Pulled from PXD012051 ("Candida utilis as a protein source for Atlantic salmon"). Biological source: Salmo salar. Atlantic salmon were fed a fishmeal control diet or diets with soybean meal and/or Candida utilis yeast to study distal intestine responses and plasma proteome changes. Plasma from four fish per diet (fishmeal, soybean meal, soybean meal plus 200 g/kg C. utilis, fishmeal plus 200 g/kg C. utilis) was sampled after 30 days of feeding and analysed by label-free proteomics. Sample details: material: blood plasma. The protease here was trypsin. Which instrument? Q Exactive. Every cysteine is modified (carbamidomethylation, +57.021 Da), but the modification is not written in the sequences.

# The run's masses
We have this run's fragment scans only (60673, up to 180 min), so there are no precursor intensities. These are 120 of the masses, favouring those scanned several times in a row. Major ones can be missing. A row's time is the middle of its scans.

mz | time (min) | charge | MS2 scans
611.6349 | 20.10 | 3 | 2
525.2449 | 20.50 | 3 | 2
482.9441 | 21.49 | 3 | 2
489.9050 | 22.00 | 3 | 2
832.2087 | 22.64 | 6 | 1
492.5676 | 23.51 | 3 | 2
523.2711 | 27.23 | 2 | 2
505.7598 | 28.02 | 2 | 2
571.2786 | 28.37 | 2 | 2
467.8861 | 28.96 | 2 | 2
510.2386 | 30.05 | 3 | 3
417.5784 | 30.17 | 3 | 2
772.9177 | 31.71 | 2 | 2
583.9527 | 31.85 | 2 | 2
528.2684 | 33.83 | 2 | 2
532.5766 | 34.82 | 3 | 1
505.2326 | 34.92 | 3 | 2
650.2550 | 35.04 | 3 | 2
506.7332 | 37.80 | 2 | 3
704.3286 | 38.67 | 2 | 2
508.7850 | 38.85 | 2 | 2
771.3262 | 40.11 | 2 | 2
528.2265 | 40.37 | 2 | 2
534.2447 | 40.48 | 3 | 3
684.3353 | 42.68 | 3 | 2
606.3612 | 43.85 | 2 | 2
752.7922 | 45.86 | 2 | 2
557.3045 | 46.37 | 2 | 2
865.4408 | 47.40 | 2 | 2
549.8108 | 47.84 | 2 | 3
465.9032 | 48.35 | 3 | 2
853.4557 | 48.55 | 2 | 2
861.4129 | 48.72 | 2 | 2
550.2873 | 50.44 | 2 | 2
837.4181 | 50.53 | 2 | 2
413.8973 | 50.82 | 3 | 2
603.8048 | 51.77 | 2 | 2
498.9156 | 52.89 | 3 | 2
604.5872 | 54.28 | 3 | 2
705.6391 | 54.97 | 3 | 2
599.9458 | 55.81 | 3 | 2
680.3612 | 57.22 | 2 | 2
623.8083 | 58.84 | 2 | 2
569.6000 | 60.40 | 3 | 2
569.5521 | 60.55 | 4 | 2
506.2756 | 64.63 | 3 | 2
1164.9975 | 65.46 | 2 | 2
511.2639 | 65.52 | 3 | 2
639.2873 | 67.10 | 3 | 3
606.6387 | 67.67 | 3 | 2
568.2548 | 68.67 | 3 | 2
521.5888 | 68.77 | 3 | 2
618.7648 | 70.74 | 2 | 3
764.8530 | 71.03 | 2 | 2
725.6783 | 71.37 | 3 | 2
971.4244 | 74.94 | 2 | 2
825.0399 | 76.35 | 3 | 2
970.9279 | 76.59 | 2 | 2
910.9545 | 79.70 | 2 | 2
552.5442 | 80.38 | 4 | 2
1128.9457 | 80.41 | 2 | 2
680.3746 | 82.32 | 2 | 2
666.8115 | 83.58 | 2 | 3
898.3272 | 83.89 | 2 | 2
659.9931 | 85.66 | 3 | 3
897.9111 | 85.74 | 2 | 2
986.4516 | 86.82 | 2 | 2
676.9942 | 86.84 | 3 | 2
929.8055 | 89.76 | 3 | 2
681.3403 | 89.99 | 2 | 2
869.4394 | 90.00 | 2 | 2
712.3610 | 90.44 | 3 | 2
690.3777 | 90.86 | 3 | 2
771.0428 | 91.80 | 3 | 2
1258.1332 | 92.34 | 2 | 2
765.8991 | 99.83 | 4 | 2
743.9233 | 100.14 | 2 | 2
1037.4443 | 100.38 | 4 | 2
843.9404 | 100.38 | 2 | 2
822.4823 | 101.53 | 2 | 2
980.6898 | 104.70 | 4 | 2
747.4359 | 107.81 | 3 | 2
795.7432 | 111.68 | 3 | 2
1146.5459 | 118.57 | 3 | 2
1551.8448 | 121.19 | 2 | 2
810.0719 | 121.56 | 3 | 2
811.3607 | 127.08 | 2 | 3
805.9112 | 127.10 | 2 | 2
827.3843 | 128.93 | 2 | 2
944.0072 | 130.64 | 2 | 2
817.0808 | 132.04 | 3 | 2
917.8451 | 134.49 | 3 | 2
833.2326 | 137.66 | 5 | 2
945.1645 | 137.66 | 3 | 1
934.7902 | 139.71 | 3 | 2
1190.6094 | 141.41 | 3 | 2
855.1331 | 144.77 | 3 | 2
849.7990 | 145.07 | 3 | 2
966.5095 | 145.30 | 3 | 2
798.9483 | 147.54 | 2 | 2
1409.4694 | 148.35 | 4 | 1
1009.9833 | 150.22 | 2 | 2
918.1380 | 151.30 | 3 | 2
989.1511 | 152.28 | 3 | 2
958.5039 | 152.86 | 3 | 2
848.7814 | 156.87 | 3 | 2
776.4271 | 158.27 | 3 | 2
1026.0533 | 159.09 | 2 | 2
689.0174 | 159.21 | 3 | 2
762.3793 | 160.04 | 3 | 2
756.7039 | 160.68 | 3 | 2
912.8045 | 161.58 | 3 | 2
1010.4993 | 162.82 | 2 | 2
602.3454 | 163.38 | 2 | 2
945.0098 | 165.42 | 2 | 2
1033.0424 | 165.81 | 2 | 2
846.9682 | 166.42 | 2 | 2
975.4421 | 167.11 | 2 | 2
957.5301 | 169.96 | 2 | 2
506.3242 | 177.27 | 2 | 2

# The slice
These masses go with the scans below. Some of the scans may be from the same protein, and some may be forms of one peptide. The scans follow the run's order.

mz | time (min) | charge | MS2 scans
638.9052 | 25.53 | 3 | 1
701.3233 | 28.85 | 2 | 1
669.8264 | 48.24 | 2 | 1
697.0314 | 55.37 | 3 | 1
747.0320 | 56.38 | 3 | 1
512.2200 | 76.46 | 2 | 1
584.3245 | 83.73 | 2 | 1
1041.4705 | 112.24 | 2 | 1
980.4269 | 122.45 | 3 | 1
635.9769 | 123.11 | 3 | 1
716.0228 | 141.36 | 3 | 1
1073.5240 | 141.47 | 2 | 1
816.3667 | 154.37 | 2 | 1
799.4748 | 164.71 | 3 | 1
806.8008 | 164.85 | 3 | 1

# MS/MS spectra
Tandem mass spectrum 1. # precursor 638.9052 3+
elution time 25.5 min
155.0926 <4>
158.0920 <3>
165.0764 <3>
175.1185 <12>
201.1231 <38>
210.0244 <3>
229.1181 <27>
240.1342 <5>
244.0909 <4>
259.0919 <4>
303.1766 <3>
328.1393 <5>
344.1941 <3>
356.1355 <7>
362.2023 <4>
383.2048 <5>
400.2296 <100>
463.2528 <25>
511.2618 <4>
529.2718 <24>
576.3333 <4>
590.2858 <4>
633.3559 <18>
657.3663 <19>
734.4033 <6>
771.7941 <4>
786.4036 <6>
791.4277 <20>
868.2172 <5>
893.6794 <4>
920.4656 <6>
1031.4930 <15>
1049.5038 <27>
Peak labels: -
Ranked matches: unknown
Several fragments fit a peptide of similar m/z: VEEEGTGITQSK (2+), giving b2 229.12, y3 362.20, y4 463.25, y5 576.33, y6 633.36, y7 734.40, y8 791.43, y9 920.47, y10 1049.50

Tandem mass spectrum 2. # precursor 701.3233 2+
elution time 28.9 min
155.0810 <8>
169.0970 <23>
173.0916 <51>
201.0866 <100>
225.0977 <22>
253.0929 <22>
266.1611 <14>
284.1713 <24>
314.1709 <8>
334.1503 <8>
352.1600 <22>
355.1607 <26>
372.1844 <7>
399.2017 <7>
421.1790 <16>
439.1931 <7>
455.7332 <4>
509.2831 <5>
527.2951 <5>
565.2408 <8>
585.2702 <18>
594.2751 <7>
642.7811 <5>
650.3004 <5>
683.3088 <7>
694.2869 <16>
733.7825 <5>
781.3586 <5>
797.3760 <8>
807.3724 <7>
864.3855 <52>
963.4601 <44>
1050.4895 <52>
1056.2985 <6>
Peak labels:
  225.10 int HS
  253.09 int DH
  334.15 b3-H2O
  352.16 b3
  421.18 b4-H2O
  439.19 b4
  565.24 y4
  585.27 y10-H2O 2+
  594.28 y10 2+
  642.78 y11-H2O 2+
  694.29 y5
  807.37 y6
  864.39 y7
  963.46 y8
  1050.49 y9
Ranked matches:
  VDHSVGLECTER 0.99
From: Complement component C6 (CO6, C0H9G0)

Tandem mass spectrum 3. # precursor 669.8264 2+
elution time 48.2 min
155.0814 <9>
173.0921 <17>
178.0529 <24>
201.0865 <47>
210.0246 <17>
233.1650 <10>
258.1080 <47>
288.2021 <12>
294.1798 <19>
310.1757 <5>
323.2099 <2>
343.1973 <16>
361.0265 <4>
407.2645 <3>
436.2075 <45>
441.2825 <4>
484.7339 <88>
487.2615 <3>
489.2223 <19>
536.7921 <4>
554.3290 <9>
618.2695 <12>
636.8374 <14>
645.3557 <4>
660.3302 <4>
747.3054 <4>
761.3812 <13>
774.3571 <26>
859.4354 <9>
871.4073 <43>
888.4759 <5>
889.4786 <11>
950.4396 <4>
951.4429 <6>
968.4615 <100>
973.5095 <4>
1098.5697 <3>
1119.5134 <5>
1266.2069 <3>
Peak labels:
  155.08 int PG
  173.09 a2
  201.09 b2
  258.11 b3
  436.21 y8 2+
  484.73 y9 2+
  489.22 y4
  618.27 y5
  774.36 y7
  871.41 y8
  951.44 y9-NH3
  968.46 y9
Ranked matches:
  AEGLPPGVEGCPR 0.99
From: Complement component C6 (CO6, C0H9G0)

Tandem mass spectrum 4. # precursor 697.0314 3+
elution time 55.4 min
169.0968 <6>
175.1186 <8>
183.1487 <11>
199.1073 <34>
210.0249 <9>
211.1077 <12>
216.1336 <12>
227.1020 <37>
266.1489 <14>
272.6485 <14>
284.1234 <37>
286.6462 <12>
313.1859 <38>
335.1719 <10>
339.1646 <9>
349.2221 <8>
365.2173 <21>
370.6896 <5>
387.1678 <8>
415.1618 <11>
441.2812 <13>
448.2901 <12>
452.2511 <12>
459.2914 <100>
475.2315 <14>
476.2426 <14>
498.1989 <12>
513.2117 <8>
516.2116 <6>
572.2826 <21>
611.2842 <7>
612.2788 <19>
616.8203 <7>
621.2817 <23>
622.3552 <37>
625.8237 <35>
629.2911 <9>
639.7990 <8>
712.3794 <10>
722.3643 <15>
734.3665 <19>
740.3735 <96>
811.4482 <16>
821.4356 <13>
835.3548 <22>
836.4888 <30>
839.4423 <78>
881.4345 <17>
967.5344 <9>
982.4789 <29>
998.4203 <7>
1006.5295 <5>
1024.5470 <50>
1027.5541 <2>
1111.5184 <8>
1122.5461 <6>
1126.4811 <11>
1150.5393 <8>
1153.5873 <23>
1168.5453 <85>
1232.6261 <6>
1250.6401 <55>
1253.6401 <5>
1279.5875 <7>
Peak labels:
  169.10 int PA
  199.11 int PE-CO
  216.13 int SK
  227.10 int PE
  266.15 int PPA
  284.12 int PEG
  286.65 b5 2+
  313.19 int PSK
  335.17 b6 2+
  365.22 int PPAV
  370.69 b7 2+
  415.16 int PEGM
  441.28 y4-H2O
  459.29 y4
  475.23 b4
  516.21 int PEGMT
  572.28 b5
  616.82 y11-H2O 2+
  622.36 y5
  625.82 y11 2+
  629.29 int PEGMTL
  712.38 a7
  722.36 b7-H2O
  734.37 b14 2+
  740.37 b7
  811.45 a8
  821.44 b8-H2O
  836.49 y7
  839.44 b8
  1006.53 y9-H2O
  1024.55 y9
  1153.59 y10
  1232.63 y11-H2O
  1250.64 y11
Ranked matches:
  KVCSPPAVPEGMTLYPSKK 0.99
From: Complement component C6 (CO6, C0H9G0)

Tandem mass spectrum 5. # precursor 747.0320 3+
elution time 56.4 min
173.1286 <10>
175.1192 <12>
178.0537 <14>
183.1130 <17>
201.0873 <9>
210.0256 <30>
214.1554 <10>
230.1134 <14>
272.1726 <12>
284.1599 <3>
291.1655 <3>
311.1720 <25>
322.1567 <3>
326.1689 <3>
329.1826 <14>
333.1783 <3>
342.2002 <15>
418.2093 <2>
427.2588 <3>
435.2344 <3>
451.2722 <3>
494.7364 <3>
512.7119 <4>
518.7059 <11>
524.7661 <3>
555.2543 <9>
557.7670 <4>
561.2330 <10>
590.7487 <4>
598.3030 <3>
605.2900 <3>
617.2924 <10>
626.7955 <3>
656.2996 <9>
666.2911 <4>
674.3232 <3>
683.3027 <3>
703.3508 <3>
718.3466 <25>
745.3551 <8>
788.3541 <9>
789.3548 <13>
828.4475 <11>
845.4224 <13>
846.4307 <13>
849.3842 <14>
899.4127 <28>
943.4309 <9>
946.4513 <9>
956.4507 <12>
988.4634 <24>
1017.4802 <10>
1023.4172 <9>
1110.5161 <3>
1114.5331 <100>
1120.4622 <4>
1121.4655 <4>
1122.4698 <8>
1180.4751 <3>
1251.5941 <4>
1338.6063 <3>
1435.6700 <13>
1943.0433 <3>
Peak labels:
  173.13 a2
  175.12 y1
  183.11 b2-H2O
  230.11 int TQ
  272.17 y2
  311.17 b3-H2O
  329.18 b3
  418.21 y3-NH3
  435.23 y3
  557.77 y9 2+
  561.23 int SFYY
  598.30 y4
  617.29 y10-H2O 2+
  718.35 y12 2+
  745.36 y5
  899.41 y16 2+
  946.45 y7
  1017.48 y8
  1114.53 y9
  1251.59 y10
  1338.61 y11
  1435.67 y12
Ranked matches:
  VTQITSSSPSHPANSFYYPR 0.99
From: Spondin-2 (SPON2, B5X2X5)

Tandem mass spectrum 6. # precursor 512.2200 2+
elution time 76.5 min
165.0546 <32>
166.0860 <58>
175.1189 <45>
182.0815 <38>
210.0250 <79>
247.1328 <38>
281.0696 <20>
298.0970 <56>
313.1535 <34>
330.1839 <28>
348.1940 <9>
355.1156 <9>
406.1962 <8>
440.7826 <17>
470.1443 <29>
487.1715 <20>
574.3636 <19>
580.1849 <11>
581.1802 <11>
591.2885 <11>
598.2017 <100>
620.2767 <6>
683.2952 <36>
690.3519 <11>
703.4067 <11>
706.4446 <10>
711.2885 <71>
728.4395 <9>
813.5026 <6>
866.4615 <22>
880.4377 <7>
Peak labels:
  166.09 y1
  298.10 b2
  313.15 y2
  355.12 b3
  470.14 b4
  581.18 b5-NH3
  598.20 b5
  683.30 a6
  711.29 b6
Ranked matches:
  CHGDQLFF 0.99
From: Complement component C6 (CO6, C0H9G0)

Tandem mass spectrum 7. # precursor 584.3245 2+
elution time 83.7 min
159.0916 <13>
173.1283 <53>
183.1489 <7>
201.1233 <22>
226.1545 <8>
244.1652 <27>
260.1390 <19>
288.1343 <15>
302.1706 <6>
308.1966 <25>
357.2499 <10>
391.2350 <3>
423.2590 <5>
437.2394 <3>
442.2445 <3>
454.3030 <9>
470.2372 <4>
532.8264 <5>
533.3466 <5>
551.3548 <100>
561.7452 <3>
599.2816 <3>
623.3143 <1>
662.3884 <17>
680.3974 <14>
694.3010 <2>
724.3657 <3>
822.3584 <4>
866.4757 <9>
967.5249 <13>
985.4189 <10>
Peak labels:
  159.09 Imm-W
  173.13 a2
  201.12 b2
  226.15 y2-H2O
  244.17 y2
  260.14 int TW-CO
  288.13 int TW
  302.17 b3
  308.20 int PPL
  357.25 y3
  437.24 int EPPL
  454.30 y4
  470.24 b4-H2O
  551.35 y5
  599.28 b5-H2O
  662.39 y6-H2O
  680.40 y6
  866.48 y7
  967.52 y8
Ranked matches:
  SLTWEPPLPK 0.99
From: Complement component C6 (CO6, C0H9G0)

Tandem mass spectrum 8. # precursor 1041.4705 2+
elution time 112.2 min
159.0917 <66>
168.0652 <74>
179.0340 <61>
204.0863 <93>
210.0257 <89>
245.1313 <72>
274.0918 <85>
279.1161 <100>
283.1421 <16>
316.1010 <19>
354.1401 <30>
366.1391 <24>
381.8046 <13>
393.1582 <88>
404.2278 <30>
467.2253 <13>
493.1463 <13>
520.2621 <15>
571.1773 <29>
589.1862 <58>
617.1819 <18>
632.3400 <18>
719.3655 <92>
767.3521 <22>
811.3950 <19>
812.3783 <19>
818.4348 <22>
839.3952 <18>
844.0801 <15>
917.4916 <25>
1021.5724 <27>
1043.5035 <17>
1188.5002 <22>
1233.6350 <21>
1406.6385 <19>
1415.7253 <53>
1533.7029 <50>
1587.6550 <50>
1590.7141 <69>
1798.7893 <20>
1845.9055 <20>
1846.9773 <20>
Peak labels:
  159.09 Imm-W
  279.12 b2
  393.16 b3
  404.23 y3
  617.18 int PCDED
  632.34 y5
  719.37 y6
  767.35 y13 2+
  818.43 y7
  917.49 y8
  1533.70 y13
  1590.71 y14
Ranked matches:
  FMNVGPCDEDVVSLDWAK 0.99
From: Complement component C6 (CO6, C0H9G0)

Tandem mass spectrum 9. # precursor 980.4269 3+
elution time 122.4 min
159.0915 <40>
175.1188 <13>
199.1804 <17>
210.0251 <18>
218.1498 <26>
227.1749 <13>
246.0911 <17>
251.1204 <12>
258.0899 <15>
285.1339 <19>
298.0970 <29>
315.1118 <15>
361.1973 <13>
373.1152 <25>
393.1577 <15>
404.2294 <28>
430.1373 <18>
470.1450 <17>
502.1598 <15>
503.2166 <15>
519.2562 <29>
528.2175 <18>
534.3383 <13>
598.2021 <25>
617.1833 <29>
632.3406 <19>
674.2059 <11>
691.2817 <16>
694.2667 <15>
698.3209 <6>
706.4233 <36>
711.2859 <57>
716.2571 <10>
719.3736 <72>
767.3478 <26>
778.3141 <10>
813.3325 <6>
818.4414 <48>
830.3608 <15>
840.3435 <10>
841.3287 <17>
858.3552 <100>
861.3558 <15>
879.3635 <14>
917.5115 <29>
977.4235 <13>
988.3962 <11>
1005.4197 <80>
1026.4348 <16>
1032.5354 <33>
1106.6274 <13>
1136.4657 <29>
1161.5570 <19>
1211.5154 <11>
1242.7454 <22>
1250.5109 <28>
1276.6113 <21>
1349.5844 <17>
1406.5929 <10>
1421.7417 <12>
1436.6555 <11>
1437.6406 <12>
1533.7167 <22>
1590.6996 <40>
Against scan 8, the neutral mass is about 857.33 Da heavier. The peaks in common include that scan's y3, y5, y6, y7, y8, y13 2+ and y14. Moved by the same mass: scan 8's b2 to 1136.47 (b9 here), b3 to 1250.51 (b10 here).
Peak labels:
  159.09 Imm-W
  218.15 y2
  246.09 int MN
  258.09 int PC
  298.10 b2
  315.11 int GPC
  373.12 int PCD
  393.16 int FMN
  404.23 y3
  430.14 int GPCD
  470.15 b4
  502.16 int PCDE
  503.22 b8 2+
  519.26 y4
  598.20 b5
  617.18 int PCDED
  632.34 y5
  694.27 b6-NH3
  711.29 b6
  716.26 int PCDEDV
  719.37 y6
  767.35 y13 2+
  818.44 y7
  830.36 a7
  840.34 b7-H2O
  841.33 b7-NH3
  858.36 b7
  917.51 y8
  977.42 a8
  988.40 b8-NH3
  1005.42 b8
  1032.54 y9
  1136.47 b9
  1250.51 b10
  1276.61 y11
  1349.58 b11
  1406.59 b12
  1590.70 y14
Ranked matches:
  CHGDQLFFMNVGPCDEDVVSLDWAK 0.99
From: Complement component C6 (CO6, C0H9G0)

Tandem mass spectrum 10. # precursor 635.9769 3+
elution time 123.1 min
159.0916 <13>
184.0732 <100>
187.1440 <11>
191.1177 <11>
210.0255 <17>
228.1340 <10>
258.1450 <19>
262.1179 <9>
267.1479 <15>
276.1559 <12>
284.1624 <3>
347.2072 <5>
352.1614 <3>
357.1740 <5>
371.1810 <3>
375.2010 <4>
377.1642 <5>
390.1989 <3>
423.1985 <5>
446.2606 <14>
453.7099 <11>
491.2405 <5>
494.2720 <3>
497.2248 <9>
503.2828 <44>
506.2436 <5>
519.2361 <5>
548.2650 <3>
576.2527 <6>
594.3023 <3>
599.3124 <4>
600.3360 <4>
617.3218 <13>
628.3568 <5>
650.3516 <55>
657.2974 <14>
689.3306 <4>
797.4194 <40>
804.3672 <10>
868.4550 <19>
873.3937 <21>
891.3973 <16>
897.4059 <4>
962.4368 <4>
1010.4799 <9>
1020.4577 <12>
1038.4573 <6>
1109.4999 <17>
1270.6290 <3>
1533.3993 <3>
Peak labels:
  228.13 int GGL
  258.15 y2-H2O
  262.12 int FGG
  276.16 y2
  357.17 int GGLE
  375.20 int FGGL
  423.20 int HGLD
  446.26 y4
  491.24 a4
  503.28 y5
  519.24 b4
  548.27 a5
  576.25 b5
  650.35 y6
  797.42 y7
  804.37 b7
  868.46 y8
  873.39 b8-H2O
  891.40 b8
  1020.46 b9-H2O
  1038.46 b9
  1109.50 b10
Ranked matches:
  FSFHGLDSFAFFGGLEK 0.99
From: Carboxylic ester hydrolase (PNBA, B5X1V4)

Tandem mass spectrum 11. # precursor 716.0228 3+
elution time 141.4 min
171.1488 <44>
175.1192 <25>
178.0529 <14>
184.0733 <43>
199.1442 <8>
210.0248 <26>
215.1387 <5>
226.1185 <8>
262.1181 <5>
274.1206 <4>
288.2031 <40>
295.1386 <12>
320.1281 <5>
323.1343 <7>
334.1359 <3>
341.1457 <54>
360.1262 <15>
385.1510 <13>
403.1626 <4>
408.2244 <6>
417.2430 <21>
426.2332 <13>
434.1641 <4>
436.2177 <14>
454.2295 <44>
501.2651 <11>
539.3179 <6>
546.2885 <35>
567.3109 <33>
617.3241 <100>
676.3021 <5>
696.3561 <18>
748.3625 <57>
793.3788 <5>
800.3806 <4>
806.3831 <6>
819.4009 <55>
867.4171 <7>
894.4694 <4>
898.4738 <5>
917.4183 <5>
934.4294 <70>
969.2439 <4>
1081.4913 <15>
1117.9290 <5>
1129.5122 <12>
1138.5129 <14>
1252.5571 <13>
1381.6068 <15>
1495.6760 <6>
Peak labels:
  171.15 a2
  175.12 y1
  199.14 b2
  226.12 int PGA
  274.12 int AMA
  288.20 y2
  341.15 int PGAD
  403.16 int AMAE
  417.24 y3
  434.16 int NGFD
  454.23 int PGADL
  546.29 y4
  567.31 int PGADLI
  617.32 y5
  748.36 y6
  819.40 y7
  934.43 y8
  1081.49 y9
  1138.51 y10
  1252.56 y11
  1381.61 y12
Ranked matches:
  VVPGADLIENGFDAMAEELR 0.99
From: Complement component C6 (CO6, C0H9G0)

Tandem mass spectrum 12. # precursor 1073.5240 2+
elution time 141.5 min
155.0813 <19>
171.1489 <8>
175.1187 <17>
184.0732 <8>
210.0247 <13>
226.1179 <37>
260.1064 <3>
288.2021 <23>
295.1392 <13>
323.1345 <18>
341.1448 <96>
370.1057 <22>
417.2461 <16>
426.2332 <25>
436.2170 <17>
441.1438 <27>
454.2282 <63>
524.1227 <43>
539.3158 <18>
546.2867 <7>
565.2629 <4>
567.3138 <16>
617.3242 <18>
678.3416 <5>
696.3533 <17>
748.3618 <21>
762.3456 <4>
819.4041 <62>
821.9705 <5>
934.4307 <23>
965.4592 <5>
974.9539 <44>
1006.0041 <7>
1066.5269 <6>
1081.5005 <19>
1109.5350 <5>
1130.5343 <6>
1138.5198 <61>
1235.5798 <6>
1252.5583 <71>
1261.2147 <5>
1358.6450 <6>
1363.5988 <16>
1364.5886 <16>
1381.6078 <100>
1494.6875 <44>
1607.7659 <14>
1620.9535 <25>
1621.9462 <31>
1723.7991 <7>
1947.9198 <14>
The same neutral mass as scan 11, at another charge and at about the same time. Shared peaks include that scan's y5, y6, y7, y8, y9, y10, y11 and y12.
Peak labels:
  155.08 int PG
  171.15 a2
  175.12 y1
  226.12 int PGA
  288.20 y2
  341.14 int PGAD
  417.25 y3
  454.23 int PGADL
  546.29 y4
  567.31 int PGADLI
  617.32 y5
  748.36 y6
  819.40 y7
  934.43 y8
  965.46 y18-H2O 2+
  1081.50 y9
  1138.52 y10
  1252.56 y11
  1363.60 y12-H2O
  1364.59 y12-NH3
  1381.61 y12
  1494.69 y13
  1607.77 y14
  1947.92 y18
Ranked matches:
  VVPGADLIENGFDAMAEELR 0.99
From: Complement component C6 (CO6, C0H9G0)

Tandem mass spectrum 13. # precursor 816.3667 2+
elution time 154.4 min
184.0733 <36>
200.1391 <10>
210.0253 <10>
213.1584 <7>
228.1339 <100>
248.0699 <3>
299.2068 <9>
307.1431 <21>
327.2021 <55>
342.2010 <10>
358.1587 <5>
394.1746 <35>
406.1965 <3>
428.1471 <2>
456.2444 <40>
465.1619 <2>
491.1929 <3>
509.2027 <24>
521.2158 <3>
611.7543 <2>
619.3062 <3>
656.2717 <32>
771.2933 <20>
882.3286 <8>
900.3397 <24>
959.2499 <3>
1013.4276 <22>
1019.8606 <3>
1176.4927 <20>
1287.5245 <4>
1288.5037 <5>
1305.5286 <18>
Peak labels:
  200.14 a2
  213.16 int LV
  228.13 b2
  248.07 int SC
  299.21 a3
  307.14 y2
  327.20 b3
  342.20 int LVE
  358.16 int LED
  394.17 y3
  406.20 int EYL
  456.24 b4
  465.16 int DFDS
  491.19 y4-H2O
  509.20 y4
  619.31 b5
  656.27 y5
  771.29 y6
  882.33 y7-H2O
  900.34 y7
  1013.43 y8
  1176.49 y9
  1287.52 y10-H2O
  1288.50 y10-NH3
  1305.53 y10
Ranked matches:
  [Carbamyl]-ALVEYLEDFDSCK 0.90
From: Complement component C6 (CO6, C0H9G0)

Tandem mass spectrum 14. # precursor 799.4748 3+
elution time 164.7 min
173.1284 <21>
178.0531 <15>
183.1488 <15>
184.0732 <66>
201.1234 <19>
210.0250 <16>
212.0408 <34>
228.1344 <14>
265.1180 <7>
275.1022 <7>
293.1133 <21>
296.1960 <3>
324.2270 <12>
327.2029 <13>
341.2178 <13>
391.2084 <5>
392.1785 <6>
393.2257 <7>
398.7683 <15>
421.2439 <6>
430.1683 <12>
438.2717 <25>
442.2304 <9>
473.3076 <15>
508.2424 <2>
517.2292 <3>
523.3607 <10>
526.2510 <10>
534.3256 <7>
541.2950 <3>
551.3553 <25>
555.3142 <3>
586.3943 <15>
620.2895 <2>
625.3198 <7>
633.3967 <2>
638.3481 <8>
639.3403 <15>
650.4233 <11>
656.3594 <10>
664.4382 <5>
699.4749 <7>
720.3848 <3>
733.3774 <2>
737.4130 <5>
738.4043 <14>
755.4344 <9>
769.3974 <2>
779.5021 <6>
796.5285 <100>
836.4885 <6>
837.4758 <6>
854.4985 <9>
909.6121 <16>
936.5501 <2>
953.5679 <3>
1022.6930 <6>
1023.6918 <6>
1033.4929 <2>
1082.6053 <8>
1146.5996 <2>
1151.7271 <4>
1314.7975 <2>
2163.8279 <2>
Peak labels:
  173.13 a2
  201.12 b2
  228.13 int NL
  265.12 int EY-CO
  275.10 int EY-H2O
  293.11 int EY
  296.20 b3-H2O
  324.23 int LLP
  327.20 int NLV
  341.22 int IIN
  392.18 int VEY
  398.77 y7 2+
  438.27 int PIIN
  442.23 int DNLV
  473.31 y4
  526.25 b5-NH3
  551.36 int PIINL
  586.39 y5
  638.35 b6-H2O
  639.34 b6-NH3
  650.42 int PIINLV
  656.36 b6
  699.47 y6
  737.41 b7-H2O
  738.40 b7-NH3
  755.43 b7
  779.50 y7-NH3
  796.53 y7
  836.49 b8-H2O
  837.48 b8-NH3
  854.50 b8
  909.61 y8
  936.55 b9-NH3
  953.57 b9
  1022.69 y9
  1023.69 y9 13C
  1082.61 b10
  1151.73 y10
  1314.80 y11
Ranked matches:
  SLIDNLVVVEYELLPIINLVK 0.99
From: Complement component C6 (CO6, C0H9G0)

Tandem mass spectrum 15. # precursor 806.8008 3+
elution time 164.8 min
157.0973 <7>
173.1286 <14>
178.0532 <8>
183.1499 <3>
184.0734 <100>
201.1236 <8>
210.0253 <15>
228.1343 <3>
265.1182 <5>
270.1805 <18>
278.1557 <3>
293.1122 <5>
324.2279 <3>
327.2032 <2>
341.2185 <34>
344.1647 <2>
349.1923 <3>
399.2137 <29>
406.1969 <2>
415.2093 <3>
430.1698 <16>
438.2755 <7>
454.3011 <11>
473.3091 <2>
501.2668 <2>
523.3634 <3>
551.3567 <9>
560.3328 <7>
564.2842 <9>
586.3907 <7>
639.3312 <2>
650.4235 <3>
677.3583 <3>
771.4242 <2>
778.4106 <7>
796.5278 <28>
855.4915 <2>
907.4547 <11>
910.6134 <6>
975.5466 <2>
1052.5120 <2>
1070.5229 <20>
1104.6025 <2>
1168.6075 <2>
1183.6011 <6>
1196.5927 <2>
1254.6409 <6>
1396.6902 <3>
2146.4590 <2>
Peak labels:
  173.13 a2
  201.12 b2
  473.31 y4
  586.39 y5
  796.53 y7
  975.55 b9
  1104.60 b10
  1396.69 b12
Ranked matches:
  SLIDNLVVVEYELLPIINLVK plus a sodium ion in place of a proton (+21.982 Da), site not determined 0.40
From: Complement component C6 (CO6, C0H9G0), if the peptide is right

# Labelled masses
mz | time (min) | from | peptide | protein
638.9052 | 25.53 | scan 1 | unassigned | -
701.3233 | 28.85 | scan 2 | VDHSVGLECTER | CO6
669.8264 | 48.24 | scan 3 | AEGLPPGVEGCPR | CO6
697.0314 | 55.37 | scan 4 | KVCSPPAVPEGMTLYPSKK | CO6
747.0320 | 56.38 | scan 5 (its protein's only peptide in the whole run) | VTQITSSSPSHPANSFYYPR | SPON2 (rests on one peptide)
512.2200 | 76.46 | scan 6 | CHGDQLFF | CO6
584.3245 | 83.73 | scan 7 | SLTWEPPLPK | CO6
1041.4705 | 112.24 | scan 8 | FMNVGPCDEDVVSLDWAK | CO6
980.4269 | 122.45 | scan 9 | CHGDQLFFMNVGPCDEDVVSLDWAK | CO6
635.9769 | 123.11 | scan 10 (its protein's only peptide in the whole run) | FSFHGLDSFAFFGGLEK | PNBA (rests on one peptide)
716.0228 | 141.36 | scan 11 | VVPGADLIENGFDAMAEELR | CO6
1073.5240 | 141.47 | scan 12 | VVPGADLIENGFDAMAEELR | CO6
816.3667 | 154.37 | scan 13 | [Carbamyl]-ALVEYLEDFDSCK | CO6
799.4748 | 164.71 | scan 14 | SLIDNLVVVEYELLPIINLVK | CO6
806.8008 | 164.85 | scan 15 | SLIDNLVVVEYELLPIINLVK + a sodium ion in place of a proton (+21.982 Da) (site open) (only a guess) | CO6, if the peptide is right

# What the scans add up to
- Scans 2, 3, 4, 6, 7, 8, 9, 11, 12, 13 and 14: 10 peptides of Complement component C6 (CO6, C0H9G0). These scans cover residues 186-205, 479-499, 514-526, 638-650, 706-724, 728-739, 754-763 and 828-852 of its 940 residues. Scan 15 may belong here too.